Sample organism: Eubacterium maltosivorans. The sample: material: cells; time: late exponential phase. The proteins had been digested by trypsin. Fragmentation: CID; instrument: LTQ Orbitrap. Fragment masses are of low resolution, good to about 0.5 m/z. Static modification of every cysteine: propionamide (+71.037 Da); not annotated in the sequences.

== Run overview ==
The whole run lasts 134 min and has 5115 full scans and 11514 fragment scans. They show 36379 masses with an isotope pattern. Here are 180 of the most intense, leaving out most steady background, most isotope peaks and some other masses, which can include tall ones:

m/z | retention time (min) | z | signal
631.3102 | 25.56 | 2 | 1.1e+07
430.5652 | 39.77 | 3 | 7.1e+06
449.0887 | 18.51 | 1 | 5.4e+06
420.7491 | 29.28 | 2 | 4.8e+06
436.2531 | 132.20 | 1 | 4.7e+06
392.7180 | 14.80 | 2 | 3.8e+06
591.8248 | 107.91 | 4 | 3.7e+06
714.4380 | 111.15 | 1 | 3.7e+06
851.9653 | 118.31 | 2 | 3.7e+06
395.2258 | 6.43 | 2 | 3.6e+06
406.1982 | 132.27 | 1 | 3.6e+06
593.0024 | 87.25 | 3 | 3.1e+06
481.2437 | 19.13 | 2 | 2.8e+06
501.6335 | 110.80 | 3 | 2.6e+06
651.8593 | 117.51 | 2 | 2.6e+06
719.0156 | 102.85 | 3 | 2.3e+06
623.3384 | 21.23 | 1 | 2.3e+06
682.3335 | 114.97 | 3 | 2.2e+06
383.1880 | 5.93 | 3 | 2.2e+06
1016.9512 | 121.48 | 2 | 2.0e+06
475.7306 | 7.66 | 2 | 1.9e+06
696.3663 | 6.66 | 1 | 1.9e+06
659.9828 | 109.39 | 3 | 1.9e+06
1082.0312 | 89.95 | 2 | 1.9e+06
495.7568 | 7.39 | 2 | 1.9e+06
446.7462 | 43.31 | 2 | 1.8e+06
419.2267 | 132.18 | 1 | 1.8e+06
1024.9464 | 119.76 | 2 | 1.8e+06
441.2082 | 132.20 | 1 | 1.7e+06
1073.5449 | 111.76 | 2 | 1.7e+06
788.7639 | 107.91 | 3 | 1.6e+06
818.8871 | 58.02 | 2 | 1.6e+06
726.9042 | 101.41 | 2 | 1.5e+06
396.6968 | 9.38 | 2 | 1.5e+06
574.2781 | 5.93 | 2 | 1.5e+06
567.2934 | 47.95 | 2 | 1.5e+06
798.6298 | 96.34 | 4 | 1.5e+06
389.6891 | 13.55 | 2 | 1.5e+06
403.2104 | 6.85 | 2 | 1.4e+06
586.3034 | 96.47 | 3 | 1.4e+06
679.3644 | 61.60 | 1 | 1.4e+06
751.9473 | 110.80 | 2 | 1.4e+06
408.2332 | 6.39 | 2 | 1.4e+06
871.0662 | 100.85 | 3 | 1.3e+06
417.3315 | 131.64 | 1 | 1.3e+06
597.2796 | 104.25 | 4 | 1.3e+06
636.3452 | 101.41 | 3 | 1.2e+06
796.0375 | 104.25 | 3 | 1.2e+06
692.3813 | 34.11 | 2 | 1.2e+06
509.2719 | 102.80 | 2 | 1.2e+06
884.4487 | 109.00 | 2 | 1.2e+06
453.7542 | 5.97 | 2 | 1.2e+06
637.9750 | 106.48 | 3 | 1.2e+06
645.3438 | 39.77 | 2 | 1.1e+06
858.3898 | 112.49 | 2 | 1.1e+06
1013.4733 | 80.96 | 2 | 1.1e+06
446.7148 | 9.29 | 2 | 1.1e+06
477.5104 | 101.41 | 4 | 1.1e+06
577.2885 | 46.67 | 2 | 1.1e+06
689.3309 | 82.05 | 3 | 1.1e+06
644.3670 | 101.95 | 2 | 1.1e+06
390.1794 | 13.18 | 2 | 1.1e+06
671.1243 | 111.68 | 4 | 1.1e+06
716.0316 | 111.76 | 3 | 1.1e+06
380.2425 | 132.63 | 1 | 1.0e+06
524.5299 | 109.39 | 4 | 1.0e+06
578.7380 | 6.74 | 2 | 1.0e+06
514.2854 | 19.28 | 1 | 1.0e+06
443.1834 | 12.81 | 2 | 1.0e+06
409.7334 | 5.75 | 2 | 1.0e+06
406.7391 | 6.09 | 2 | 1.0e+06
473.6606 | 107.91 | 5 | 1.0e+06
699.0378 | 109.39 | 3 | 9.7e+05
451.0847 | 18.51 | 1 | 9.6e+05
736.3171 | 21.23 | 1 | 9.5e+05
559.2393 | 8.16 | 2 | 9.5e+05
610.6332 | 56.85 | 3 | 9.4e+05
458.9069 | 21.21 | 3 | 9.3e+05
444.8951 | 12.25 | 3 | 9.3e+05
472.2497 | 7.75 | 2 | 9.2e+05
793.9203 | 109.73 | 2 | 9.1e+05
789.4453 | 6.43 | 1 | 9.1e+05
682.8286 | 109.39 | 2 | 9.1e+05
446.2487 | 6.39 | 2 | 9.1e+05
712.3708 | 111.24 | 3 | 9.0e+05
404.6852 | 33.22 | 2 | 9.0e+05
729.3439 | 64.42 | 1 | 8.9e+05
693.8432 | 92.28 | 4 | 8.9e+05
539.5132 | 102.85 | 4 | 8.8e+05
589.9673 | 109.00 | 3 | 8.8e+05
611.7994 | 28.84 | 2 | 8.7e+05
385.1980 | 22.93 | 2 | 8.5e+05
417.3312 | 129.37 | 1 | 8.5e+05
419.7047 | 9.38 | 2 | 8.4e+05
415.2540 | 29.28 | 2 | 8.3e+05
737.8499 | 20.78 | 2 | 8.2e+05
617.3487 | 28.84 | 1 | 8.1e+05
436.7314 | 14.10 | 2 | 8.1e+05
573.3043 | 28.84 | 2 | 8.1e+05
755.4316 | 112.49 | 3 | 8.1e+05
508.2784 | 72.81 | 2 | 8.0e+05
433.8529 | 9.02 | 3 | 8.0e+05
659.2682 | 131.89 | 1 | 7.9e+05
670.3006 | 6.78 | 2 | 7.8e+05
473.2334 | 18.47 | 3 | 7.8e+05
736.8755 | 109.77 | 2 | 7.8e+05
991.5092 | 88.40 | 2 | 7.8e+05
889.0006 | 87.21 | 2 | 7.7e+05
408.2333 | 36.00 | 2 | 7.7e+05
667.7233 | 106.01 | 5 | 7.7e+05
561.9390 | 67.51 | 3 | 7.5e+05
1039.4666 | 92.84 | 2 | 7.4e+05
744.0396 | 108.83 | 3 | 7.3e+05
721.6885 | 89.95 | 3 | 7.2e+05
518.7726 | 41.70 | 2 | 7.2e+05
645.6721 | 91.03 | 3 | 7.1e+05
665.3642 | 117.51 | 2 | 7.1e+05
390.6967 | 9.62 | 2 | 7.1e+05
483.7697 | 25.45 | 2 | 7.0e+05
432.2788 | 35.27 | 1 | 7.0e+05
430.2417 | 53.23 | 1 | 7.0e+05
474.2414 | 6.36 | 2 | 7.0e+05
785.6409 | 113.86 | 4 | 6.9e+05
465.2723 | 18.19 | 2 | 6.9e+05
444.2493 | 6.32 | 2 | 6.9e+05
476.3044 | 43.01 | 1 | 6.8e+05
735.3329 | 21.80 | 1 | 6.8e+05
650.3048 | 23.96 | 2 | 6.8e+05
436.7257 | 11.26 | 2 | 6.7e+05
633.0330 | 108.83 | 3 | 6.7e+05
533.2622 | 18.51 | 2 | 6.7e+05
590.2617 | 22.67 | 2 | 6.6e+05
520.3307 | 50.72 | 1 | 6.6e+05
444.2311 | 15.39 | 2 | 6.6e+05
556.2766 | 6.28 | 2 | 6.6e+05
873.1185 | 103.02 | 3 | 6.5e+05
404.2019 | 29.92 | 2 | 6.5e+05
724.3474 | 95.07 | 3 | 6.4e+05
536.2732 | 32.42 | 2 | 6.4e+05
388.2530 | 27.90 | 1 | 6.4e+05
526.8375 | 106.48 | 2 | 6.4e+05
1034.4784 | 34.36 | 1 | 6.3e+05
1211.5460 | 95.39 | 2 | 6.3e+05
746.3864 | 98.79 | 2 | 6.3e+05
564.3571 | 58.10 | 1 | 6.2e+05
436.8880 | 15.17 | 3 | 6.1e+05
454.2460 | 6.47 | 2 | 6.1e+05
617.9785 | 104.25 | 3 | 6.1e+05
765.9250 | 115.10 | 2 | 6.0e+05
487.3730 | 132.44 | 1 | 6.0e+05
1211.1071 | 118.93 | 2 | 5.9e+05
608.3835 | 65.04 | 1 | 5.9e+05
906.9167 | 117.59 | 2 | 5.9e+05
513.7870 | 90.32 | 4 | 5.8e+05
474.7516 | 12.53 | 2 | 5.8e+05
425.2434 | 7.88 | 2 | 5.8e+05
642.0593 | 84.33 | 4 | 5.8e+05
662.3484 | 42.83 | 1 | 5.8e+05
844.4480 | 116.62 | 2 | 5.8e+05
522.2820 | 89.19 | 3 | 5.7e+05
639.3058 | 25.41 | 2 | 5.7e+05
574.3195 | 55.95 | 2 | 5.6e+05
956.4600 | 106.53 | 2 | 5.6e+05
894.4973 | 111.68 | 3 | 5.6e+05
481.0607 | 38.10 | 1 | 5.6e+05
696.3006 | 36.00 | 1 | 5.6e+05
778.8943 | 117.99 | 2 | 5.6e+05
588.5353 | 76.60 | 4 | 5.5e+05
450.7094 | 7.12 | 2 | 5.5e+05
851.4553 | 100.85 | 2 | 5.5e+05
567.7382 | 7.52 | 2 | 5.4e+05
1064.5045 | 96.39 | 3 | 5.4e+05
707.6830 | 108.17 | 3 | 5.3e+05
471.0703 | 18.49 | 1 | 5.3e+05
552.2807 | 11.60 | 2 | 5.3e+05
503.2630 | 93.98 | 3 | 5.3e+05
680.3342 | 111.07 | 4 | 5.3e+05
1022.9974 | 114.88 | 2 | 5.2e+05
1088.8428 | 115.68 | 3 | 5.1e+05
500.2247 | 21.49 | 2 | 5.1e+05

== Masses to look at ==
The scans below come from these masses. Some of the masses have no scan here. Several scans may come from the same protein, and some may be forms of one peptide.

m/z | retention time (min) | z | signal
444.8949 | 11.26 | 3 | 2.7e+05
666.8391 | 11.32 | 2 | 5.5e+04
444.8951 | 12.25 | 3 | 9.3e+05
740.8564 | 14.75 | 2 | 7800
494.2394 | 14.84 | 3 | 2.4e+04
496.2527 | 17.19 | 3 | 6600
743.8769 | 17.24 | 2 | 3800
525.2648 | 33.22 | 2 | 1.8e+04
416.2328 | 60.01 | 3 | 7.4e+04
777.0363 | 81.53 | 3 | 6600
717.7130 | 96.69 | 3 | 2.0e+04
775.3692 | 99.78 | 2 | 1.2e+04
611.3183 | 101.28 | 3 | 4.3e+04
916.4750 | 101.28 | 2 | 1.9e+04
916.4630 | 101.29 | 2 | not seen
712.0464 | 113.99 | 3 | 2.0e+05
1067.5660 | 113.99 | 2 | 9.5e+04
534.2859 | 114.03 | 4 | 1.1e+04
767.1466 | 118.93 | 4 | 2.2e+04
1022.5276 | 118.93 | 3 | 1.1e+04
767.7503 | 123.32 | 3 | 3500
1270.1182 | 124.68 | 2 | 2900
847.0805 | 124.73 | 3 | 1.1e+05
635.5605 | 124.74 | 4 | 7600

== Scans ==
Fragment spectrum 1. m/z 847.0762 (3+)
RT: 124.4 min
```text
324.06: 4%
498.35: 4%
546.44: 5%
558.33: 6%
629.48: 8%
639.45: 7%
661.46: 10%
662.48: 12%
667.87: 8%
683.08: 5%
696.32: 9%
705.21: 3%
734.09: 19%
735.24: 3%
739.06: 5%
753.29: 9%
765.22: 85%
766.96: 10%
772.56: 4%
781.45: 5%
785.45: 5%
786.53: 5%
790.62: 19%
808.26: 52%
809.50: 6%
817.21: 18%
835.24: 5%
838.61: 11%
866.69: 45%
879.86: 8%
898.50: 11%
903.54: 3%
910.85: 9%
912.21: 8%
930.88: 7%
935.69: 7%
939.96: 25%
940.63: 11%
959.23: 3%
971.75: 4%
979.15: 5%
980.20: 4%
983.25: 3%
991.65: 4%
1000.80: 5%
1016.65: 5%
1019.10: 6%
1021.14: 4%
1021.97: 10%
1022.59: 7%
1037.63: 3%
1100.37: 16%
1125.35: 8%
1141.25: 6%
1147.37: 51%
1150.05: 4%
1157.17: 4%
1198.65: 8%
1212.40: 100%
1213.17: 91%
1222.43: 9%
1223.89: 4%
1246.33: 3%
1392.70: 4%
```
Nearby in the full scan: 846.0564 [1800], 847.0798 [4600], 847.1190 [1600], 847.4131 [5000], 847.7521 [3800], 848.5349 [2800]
Ranking:
* AIGHLDPGAASSAEILEVFYNHMP, strong
From: phosphoenolpyruvate--glycerone phosphotransferase (dhaL, A0A4V1GM94)
Assigned peaks:
498.35  y4
639.45  b14(2+)
661.46  y5
696.32  b15(2+) or y11(2+)
765.22  b22(3+)
808.26  y6
817.21  b17(2+)
866.69  b18(2+)
903.54  b10
939.96  b19(2+)
1021.97  b20(2+)
1147.37  b22(2+)
1212.40  b23(2+)

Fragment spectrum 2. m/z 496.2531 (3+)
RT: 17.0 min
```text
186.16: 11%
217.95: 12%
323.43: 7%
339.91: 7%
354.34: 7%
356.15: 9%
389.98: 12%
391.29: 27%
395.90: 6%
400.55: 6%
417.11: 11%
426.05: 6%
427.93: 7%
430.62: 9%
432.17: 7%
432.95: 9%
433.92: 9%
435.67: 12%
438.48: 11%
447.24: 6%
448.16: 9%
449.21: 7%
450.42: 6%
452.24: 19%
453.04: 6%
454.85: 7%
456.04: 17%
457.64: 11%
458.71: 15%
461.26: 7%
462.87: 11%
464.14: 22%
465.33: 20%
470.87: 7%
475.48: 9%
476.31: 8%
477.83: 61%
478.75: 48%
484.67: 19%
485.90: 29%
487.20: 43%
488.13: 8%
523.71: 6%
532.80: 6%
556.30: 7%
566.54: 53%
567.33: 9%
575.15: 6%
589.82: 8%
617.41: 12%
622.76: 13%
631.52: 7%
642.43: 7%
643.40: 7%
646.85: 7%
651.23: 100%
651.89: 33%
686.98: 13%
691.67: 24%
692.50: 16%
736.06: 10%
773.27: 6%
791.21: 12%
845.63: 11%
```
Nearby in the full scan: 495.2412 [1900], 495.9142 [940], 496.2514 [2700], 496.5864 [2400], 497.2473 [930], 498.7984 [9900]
Ranking:
* NAGLEADKAAAEQAK, very strong
From: Uncharacterized protein (CPZ25_016645, A0A4P9CDV9)
Assigned peaks:
186.16  b2
356.15  b4
391.29  b8-18(2+)
435.67  b9(2+)
475.48  y4
556.30  b6
566.54  y11(2+)
617.41  y6
622.76  y12(2+)
651.23  y13(2+)
686.98  y14(2+)

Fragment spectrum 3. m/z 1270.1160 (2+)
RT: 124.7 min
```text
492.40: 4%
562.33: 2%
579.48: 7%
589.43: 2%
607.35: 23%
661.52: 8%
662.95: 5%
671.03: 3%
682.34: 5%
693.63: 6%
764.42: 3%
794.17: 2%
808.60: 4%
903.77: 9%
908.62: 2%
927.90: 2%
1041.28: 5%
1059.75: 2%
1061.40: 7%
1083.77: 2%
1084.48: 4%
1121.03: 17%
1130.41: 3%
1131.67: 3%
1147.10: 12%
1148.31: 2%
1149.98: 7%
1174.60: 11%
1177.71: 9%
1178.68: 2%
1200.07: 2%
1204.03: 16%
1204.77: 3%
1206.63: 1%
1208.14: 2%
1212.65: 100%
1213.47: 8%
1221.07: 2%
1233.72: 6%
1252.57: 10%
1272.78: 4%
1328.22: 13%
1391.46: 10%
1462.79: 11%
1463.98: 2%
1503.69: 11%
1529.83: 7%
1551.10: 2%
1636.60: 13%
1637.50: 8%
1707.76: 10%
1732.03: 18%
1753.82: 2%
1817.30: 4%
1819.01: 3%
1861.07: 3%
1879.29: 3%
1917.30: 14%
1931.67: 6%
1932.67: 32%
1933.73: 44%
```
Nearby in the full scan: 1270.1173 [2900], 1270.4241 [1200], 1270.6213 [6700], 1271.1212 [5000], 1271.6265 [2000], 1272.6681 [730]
Same neutral mass as scan 1, in a different charge state and at about the same time. Shared peaks include that scan's b10, b22(2+), b23(2+) and y5.
Ranking:
* AIGHLDPGAASSAEILEVFYNHMP, very strong
From: phosphoenolpyruvate--glycerone phosphotransferase (dhaL, A0A4V1GM94)
Assigned peaks:
492.40  b5
579.48  a6
589.43  b6-18
607.35  b6
661.52  y5
903.77  b10
1130.41  b13-18
1147.10  b22(2+)
1212.65  b23(2+)
1391.46  y11
1462.79  y12
1463.98  y12 isotope
1503.69  b16
1636.60  y14
1637.50  y14 isotope
1707.76  y15
1732.03  b18
1819.01  y17-17
1861.07  b19-18
1932.67  y18

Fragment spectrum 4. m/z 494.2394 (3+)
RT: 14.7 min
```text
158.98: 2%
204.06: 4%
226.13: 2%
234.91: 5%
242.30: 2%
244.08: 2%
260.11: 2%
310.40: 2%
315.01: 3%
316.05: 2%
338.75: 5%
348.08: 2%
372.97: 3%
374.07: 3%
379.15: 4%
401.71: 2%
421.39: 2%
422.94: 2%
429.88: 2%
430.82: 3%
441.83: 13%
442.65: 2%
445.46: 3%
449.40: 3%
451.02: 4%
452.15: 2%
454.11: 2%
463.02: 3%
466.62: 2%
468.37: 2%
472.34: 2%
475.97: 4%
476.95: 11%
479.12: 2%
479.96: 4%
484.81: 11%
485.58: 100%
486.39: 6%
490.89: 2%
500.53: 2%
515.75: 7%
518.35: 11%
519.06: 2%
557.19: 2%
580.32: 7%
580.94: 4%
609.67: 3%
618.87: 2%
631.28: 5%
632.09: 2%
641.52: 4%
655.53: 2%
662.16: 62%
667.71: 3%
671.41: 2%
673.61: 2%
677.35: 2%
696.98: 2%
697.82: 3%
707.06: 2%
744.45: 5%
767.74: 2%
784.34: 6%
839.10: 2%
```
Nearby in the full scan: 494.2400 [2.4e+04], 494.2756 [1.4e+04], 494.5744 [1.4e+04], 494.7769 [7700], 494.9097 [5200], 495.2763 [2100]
Ranking:
* SAYEGGAAPKEAMAK, very strong
From: phosphoenolpyruvate--glycerone phosphotransferase (dhaL, A0A4V1GM94)
Assigned peaks:
158.98  b2
441.83  y13(3+)
515.75  y11(2+)
580.32  y12(2+)
662.16  y13(2+)

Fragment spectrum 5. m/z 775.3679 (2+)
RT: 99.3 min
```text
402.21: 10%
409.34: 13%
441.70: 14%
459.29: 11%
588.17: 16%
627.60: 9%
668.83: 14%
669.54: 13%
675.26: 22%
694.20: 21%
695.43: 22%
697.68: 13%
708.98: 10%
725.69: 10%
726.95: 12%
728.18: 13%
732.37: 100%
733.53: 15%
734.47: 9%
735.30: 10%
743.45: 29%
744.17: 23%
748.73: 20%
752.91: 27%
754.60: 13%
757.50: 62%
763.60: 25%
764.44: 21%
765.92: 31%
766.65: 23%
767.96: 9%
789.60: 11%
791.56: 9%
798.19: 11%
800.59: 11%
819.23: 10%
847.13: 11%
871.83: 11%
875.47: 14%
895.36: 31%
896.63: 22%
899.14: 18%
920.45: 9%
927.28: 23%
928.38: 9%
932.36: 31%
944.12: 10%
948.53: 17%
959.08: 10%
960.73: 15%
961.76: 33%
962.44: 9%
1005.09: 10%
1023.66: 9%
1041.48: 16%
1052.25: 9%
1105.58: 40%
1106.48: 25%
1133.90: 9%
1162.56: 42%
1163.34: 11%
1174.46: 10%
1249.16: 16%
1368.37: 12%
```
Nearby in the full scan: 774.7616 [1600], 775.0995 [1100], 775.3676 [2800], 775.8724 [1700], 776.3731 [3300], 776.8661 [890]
Ranking:
* VGGSSGPLYGSFFM(ox)K, very strong
From: phosphoenolpyruvate--glycerone phosphotransferase (dhaL, A0A4V1GM94)
Assigned peaks:
588.17  y4
668.83  y12(2+)
675.26  y5
732.37  y6
733.53  y6 isotope
765.92  p-18(2+)
875.47  b10
895.36  y7
962.44  b11
1105.58  y9
1106.48  y9 isotope
1162.56  y10

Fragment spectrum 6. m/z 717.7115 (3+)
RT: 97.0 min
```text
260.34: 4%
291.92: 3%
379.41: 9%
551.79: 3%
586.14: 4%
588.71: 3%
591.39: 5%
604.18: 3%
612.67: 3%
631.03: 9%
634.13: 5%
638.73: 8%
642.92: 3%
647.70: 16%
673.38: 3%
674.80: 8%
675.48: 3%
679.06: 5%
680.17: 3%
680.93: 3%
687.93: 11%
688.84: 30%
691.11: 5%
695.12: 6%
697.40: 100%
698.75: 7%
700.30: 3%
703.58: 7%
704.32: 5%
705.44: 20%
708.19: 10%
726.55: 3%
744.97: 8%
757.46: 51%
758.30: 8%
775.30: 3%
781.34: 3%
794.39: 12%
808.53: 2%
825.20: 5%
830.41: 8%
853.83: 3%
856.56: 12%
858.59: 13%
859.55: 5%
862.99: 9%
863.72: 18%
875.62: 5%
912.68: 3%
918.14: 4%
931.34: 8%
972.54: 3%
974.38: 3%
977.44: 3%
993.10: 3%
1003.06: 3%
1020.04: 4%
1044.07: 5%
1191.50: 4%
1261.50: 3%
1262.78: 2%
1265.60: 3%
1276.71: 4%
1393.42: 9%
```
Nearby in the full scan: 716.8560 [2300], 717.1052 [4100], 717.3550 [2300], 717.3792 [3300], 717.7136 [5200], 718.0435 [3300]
Ranking:
* STTGEKTM(ox)LDTLVPAVETLK isolated at M+1, strong
From: phosphoenolpyruvate--glycerone phosphotransferase (dhaL, A0A4V1GM94)
Assigned peaks:
260.34  y2
379.41  y7(2+)
591.39  b11(2+)
604.18  b6
647.70  b12(2+)
697.40  b13(2+)
705.44  b7
757.46  y7
758.30  y7 isotope
781.34  b15(2+)
856.56  y8

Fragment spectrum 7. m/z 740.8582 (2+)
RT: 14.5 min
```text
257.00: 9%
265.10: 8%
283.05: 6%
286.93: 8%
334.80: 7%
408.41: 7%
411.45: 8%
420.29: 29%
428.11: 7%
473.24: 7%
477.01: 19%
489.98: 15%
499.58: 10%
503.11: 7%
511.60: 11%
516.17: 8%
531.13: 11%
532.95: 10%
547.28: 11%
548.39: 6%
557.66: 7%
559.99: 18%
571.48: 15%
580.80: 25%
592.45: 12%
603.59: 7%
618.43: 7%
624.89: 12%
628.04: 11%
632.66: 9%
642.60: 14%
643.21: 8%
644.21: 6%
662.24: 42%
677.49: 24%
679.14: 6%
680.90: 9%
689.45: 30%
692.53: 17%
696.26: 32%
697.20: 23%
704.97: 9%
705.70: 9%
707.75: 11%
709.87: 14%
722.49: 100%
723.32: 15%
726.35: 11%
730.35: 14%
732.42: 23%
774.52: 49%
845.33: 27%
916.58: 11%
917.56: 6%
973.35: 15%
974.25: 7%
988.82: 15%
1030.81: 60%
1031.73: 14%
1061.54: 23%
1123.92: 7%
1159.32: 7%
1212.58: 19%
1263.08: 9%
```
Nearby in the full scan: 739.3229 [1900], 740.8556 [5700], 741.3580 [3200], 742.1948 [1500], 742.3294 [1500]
Ranking:
* SAYEGGAAPKEAMAK, very strong
From: phosphoenolpyruvate--glycerone phosphotransferase (dhaL, A0A4V1GM94)
Assigned peaks:
420.29  y4
516.17  y11(2+)
547.28  b6-18
618.43  b7-18
662.24  y13(2+)
677.49  y6
689.45  b8-18
774.52  y7
845.33  y8
916.58  y9
917.56  y9 isotope
973.35  y10
974.25  y10 isotope
1030.81  y11
1031.73  y11 isotope
1061.54  b11

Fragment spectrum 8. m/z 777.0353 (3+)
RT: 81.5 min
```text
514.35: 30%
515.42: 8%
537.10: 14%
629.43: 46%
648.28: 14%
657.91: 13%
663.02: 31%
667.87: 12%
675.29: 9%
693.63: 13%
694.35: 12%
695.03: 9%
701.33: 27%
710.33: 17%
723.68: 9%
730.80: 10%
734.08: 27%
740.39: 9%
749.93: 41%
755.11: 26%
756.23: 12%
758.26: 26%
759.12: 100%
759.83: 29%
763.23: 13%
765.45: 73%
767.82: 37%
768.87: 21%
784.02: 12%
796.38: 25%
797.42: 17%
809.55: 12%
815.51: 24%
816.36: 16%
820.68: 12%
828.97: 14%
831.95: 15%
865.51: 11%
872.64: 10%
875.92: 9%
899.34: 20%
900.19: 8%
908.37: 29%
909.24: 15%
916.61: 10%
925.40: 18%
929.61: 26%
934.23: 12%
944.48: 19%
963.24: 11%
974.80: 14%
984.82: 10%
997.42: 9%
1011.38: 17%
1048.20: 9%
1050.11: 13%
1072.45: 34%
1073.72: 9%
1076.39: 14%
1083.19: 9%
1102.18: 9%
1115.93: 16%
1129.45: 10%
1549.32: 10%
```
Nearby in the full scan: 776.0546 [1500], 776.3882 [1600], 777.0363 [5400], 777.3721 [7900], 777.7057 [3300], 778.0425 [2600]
Ranking:
* EVDKNLDEWQKESVN(deam)GFYK, strong
From: phosphoenolpyruvate--glycerone phosphotransferase (dhaL, A0A4V1GM94)
Assigned peaks:
514.35  y4
515.42  y4 isotope
537.10  y9(2+)
629.43  y5 or b10(2+)
663.02  y16(3+)
693.63  b11(2+)
701.33  y17(3+)
758.26  b12(2+) or y12(2+)
815.51  y7
816.36  y7 isotope
872.64  y14(2+)
929.61  y15(2+)
944.48  y8
1072.45  y9
1083.19  b18-18(2+)

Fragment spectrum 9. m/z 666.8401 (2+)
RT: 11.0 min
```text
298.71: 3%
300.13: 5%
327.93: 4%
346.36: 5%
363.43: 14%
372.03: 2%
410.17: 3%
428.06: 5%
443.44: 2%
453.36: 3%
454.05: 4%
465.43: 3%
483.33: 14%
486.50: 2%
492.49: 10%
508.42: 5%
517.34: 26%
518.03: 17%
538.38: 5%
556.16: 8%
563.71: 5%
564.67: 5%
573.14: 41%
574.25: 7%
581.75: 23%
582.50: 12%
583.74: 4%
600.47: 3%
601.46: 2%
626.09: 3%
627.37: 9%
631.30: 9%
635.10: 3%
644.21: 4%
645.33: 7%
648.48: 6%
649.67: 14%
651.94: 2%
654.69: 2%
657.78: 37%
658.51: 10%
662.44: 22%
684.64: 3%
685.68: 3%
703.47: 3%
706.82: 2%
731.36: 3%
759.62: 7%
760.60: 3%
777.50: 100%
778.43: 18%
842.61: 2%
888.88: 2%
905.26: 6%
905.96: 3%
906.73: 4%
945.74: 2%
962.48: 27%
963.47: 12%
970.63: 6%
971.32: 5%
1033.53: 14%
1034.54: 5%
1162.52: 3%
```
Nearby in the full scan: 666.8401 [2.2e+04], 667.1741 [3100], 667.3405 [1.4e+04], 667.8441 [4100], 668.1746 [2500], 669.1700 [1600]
Ranking:
* AVEAGKDGLESTR, very strong
From: phosphoenolpyruvate--glycerone phosphotransferase (dhaL, A0A4V1GM94)
Assigned peaks:
300.13  b3
346.36  y3-17
363.43  y3
410.17  b5-18
492.49  y4
517.34  y10(2+)
538.38  b6-18
573.14  y11-18(2+)
581.75  y11(2+)
631.30  y12(2+)
645.33  y6-17
657.78  p-18(2+)
662.44  y6
777.50  y7
778.43  y7 isotope
962.48  y9
963.47  y9 isotope
970.63  b10
1033.53  y10
1034.54  y10 isotope
1162.52  y11

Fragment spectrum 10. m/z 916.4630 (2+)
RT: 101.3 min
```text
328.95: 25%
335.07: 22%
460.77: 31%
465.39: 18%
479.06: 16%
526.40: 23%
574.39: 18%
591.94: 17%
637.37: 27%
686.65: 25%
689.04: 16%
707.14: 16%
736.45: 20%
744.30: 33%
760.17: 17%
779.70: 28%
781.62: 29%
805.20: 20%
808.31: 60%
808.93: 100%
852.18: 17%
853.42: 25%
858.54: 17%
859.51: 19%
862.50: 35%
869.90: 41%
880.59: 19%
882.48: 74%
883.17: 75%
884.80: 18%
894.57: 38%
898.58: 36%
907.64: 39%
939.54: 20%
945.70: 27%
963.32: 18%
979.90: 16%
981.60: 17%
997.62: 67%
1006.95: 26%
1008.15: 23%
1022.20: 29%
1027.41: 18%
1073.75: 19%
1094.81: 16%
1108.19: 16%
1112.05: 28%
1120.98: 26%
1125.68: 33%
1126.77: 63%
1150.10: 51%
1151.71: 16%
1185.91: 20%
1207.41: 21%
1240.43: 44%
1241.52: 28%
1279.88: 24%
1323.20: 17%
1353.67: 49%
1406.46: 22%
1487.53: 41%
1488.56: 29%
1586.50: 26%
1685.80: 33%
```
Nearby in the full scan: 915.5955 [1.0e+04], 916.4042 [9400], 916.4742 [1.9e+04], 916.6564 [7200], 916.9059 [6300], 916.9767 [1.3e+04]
Ranking:
* SEYVLDKQYFVDVVK, strong
From: phosphoenolpyruvate--glycerone phosphotransferase (dhaL, A0A4V1GM94)
Assigned peaks:
479.06  b4
574.39  b5-18
637.37  b10(2+)
707.14  b6
744.30  b12(2+)
808.93  y13(2+)
907.64  p-18(2+)
963.32  b8
997.62  y8
1125.68  y9
1126.77  b9
1240.43  y10
1241.52  y10 isotope
1353.67  y11
1487.53  b12
1488.56  b12 isotope
1685.80  b14

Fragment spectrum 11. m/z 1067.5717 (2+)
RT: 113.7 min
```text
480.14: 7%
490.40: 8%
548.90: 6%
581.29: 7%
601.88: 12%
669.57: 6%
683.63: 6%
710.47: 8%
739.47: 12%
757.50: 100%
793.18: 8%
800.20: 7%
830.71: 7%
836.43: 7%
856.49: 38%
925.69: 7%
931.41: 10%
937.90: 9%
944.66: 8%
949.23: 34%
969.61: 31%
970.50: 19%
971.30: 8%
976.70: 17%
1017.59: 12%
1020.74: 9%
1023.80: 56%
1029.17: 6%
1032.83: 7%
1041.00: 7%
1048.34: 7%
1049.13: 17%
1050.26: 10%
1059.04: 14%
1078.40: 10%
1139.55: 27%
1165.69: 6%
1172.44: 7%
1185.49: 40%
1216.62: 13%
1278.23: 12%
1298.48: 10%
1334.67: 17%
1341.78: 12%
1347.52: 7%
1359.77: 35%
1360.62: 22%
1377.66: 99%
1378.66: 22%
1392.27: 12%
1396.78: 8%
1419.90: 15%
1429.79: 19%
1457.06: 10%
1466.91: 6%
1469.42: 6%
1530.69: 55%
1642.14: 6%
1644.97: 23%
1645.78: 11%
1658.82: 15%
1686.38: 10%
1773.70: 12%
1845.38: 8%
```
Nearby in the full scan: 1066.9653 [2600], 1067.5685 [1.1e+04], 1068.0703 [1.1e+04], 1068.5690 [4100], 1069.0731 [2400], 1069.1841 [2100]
Ranking:
* STTGEKTMLDTLVPAVETLK, very strong
From: phosphoenolpyruvate--glycerone phosphotransferase (dhaL, A0A4V1GM94)
Assigned peaks:
490.40  y4
739.47  y7-18
757.50  y7
836.43  b8
856.49  y8
931.41  b9-18
937.90  b18(2+)
949.23  b9
969.61  y9
970.50  y9 isotope
1023.80  y19(2+)
1165.69  b11
1185.49  y11
1298.48  y12
1359.77  b13-18
1377.66  b13
1378.66  b13 isotope
1429.79  y13
1530.69  y14
1644.97  b16
1645.78  b16 isotope
1658.82  y15
1773.70  b17

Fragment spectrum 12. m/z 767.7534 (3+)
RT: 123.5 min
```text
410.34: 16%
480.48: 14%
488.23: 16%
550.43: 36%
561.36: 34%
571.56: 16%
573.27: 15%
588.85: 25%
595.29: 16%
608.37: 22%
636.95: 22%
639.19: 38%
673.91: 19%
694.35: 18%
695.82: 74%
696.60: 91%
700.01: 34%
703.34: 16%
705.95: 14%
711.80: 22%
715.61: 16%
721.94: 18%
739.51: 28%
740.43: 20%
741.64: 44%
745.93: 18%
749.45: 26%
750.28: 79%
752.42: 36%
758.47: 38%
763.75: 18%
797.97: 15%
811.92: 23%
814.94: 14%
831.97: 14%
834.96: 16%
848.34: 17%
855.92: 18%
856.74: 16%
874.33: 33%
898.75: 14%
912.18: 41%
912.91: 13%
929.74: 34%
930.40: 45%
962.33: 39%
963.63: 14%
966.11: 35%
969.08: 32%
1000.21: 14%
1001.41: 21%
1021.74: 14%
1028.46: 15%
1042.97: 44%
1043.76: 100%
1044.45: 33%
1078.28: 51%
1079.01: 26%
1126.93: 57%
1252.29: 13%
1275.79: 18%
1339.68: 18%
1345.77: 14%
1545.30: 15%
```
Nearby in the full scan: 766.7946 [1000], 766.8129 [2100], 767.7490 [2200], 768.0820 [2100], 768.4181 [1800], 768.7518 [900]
Ranking:
* SEYVLDKQYFVDVVKDLIK, very strong
From: phosphoenolpyruvate--glycerone phosphotransferase (dhaL, A0A4V1GM94)
Assigned peaks:
488.23  y4
588.85  y10(2+)
695.82  y17(3+)
715.61  y6
797.97  y13(2+)
855.92  y14(2+)
912.18  y15(2+)
929.74  y8
963.63  b8
1021.74  b17(2+)
1028.46  y9
1042.97  y17(2+)
1078.28  b18(2+)

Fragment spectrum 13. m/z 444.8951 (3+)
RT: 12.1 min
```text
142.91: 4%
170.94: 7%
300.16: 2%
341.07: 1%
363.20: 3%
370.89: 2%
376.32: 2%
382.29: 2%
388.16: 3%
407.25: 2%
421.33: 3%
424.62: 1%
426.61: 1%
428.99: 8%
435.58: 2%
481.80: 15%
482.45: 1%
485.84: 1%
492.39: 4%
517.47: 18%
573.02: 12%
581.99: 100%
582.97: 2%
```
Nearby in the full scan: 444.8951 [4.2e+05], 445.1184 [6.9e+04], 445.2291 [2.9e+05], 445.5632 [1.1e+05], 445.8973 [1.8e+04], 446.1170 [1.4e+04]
The same neutral mass as scan 9, in a different charge state. The peaks in common include that scan's y3, y4, y10(2+) and y11(2+).
Ranking:
* AVEAGKDGLESTR, strong
From: phosphoenolpyruvate--glycerone phosphotransferase (dhaL, A0A4V1GM94)
Assigned peaks:
170.94  b2
363.20  y3
481.80  y9(2+)
492.39  y4
517.47  y10(2+)
573.02  y11-18(2+)
581.99  y11(2+)

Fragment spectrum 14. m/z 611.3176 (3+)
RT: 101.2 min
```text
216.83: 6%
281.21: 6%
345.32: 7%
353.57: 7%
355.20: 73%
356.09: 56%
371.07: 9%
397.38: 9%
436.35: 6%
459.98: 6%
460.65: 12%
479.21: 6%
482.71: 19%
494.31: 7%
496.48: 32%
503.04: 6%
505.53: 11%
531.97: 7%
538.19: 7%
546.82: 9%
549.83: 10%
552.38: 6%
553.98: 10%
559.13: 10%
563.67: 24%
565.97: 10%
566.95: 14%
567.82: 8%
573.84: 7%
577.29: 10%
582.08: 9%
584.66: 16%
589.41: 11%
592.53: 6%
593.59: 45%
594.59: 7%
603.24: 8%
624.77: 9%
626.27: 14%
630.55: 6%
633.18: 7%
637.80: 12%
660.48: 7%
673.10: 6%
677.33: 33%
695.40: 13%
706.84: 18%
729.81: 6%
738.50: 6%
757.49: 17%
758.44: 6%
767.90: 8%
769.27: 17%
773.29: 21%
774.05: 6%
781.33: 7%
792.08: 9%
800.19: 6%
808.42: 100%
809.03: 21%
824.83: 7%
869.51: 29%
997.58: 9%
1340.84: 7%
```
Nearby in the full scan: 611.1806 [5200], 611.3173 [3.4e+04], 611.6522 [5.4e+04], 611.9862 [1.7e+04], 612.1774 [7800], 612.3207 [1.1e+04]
The same neutral mass as scan 10, at another charge and at about the same time. Shared peaks include that scan's b4, b10(2+) and y8.
Ranking:
* SEYVLDKQYFVDVVK, very strong
From: phosphoenolpyruvate--glycerone phosphotransferase (dhaL, A0A4V1GM94)
Assigned peaks:
345.32  y3
479.21  b4
482.71  b8(2+)
559.13  y5
563.67  y9(2+) or b9(2+)
592.53  b5
637.80  b10(2+)
677.33  y11(2+)
808.42  y13(2+)
869.51  y7
997.58  y8

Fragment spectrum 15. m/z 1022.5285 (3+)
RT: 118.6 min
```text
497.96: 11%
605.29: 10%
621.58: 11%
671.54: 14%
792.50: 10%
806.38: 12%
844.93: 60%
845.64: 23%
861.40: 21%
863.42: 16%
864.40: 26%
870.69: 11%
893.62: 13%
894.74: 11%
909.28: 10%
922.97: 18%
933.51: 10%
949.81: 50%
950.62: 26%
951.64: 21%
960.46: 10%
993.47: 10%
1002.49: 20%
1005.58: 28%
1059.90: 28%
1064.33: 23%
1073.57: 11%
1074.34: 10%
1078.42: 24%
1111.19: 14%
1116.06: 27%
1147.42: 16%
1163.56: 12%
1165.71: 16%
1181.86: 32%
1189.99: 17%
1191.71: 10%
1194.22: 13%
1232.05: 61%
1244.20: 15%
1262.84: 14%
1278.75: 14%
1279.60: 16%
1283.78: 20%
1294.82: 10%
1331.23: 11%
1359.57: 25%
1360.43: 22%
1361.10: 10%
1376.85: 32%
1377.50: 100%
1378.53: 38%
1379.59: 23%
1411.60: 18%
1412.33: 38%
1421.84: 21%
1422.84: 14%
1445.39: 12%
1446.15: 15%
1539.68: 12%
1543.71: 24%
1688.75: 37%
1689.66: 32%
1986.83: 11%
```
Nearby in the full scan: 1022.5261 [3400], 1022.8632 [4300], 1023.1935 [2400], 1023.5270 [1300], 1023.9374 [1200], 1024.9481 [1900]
Compared with scan 11, the neutral mass is about 931.43 Da heavier. Recurring here: that scan's b13. Moved by the same mass: that scan's y4 to 1421.84 (y14 here), y7 to 1688.75 (y17 here).
Ranking:
* STTGEKTMLDTLVPAVETLKSAYEGGAAPK, very strong
From: phosphoenolpyruvate--glycerone phosphotransferase (dhaL, A0A4V1GM94)
Assigned peaks:
792.50  y8
844.93  y17(2+)
863.42  y9
864.40  y25(3+)
1064.33  b10
1078.42  y11
1116.06  y22(2+)
1147.42  b11-18
1191.71  y12
1232.05  y24(2+)
1283.78  b24(2+)
1359.57  b13-18
1377.50  b13
1378.53  b13 isotope
1411.60  b28(2+)
1421.84  y14
1422.84  y14 isotope
1688.75  y17
1689.66  y17 isotope

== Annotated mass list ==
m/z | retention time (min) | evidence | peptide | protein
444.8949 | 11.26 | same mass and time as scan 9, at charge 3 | AVEAGKDGLESTR | dhaL
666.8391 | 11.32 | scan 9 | AVEAGKDGLESTR | dhaL
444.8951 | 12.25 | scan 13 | AVEAGKDGLESTR | dhaL
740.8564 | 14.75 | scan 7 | SAYEGGAAPKEAMAK | dhaL
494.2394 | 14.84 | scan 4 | SAYEGGAAPKEAMAK | dhaL
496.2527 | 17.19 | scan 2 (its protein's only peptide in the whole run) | NAGLEADKAAAEQAK | Uncharacterized protein (A0A4P9CDV9) (rests on one peptide)
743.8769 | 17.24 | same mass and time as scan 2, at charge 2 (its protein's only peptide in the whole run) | NAGLEADKAAAEQAK | Uncharacterized protein (A0A4P9CDV9) (rests on one peptide)
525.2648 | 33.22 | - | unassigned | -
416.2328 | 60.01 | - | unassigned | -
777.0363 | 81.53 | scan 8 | EVDKNLDEWQKESVN(deam)GFYK | dhaL
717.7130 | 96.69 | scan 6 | STTGEKTM(ox)LDTLVPAVETLK isolated at M+1 | dhaL
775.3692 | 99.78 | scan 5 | VGGSSGPLYGSFFM(ox)K | dhaL
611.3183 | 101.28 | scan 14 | SEYVLDKQYFVDVVK | dhaL
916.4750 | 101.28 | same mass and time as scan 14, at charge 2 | SEYVLDKQYFVDVVK | dhaL
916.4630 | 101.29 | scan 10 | SEYVLDKQYFVDVVK | dhaL
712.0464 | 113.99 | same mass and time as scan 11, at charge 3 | STTGEKTMLDTLVPAVETLK | dhaL
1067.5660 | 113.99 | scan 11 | STTGEKTMLDTLVPAVETLK | dhaL
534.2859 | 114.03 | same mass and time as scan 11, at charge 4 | STTGEKTMLDTLVPAVETLK | dhaL
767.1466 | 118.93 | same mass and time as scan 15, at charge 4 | STTGEKTMLDTLVPAVETLKSAYEGGAAPK | dhaL
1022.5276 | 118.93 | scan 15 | STTGEKTMLDTLVPAVETLKSAYEGGAAPK | dhaL
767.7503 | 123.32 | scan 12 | SEYVLDKQYFVDVVKDLIK | dhaL
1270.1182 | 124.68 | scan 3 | AIGHLDPGAASSAEILEVFYNHMP | dhaL
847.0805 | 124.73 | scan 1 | AIGHLDPGAASSAEILEVFYNHMP | dhaL
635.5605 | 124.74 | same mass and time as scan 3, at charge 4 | AIGHLDPGAASSAEILEVFYNHMP | dhaL

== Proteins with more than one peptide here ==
- Scans 1, 3, 4, 5, 6, 7, 8, 9, 10, 11, 12, 13, 14 and 15: 9 peptides of phosphoenolpyruvate--glycerone phosphotransferase (dhaL, A0A4V1GM94). These scans cover residues 2-20, 51-69, 79-93, 129-176 and 192-215 of its 215 residues.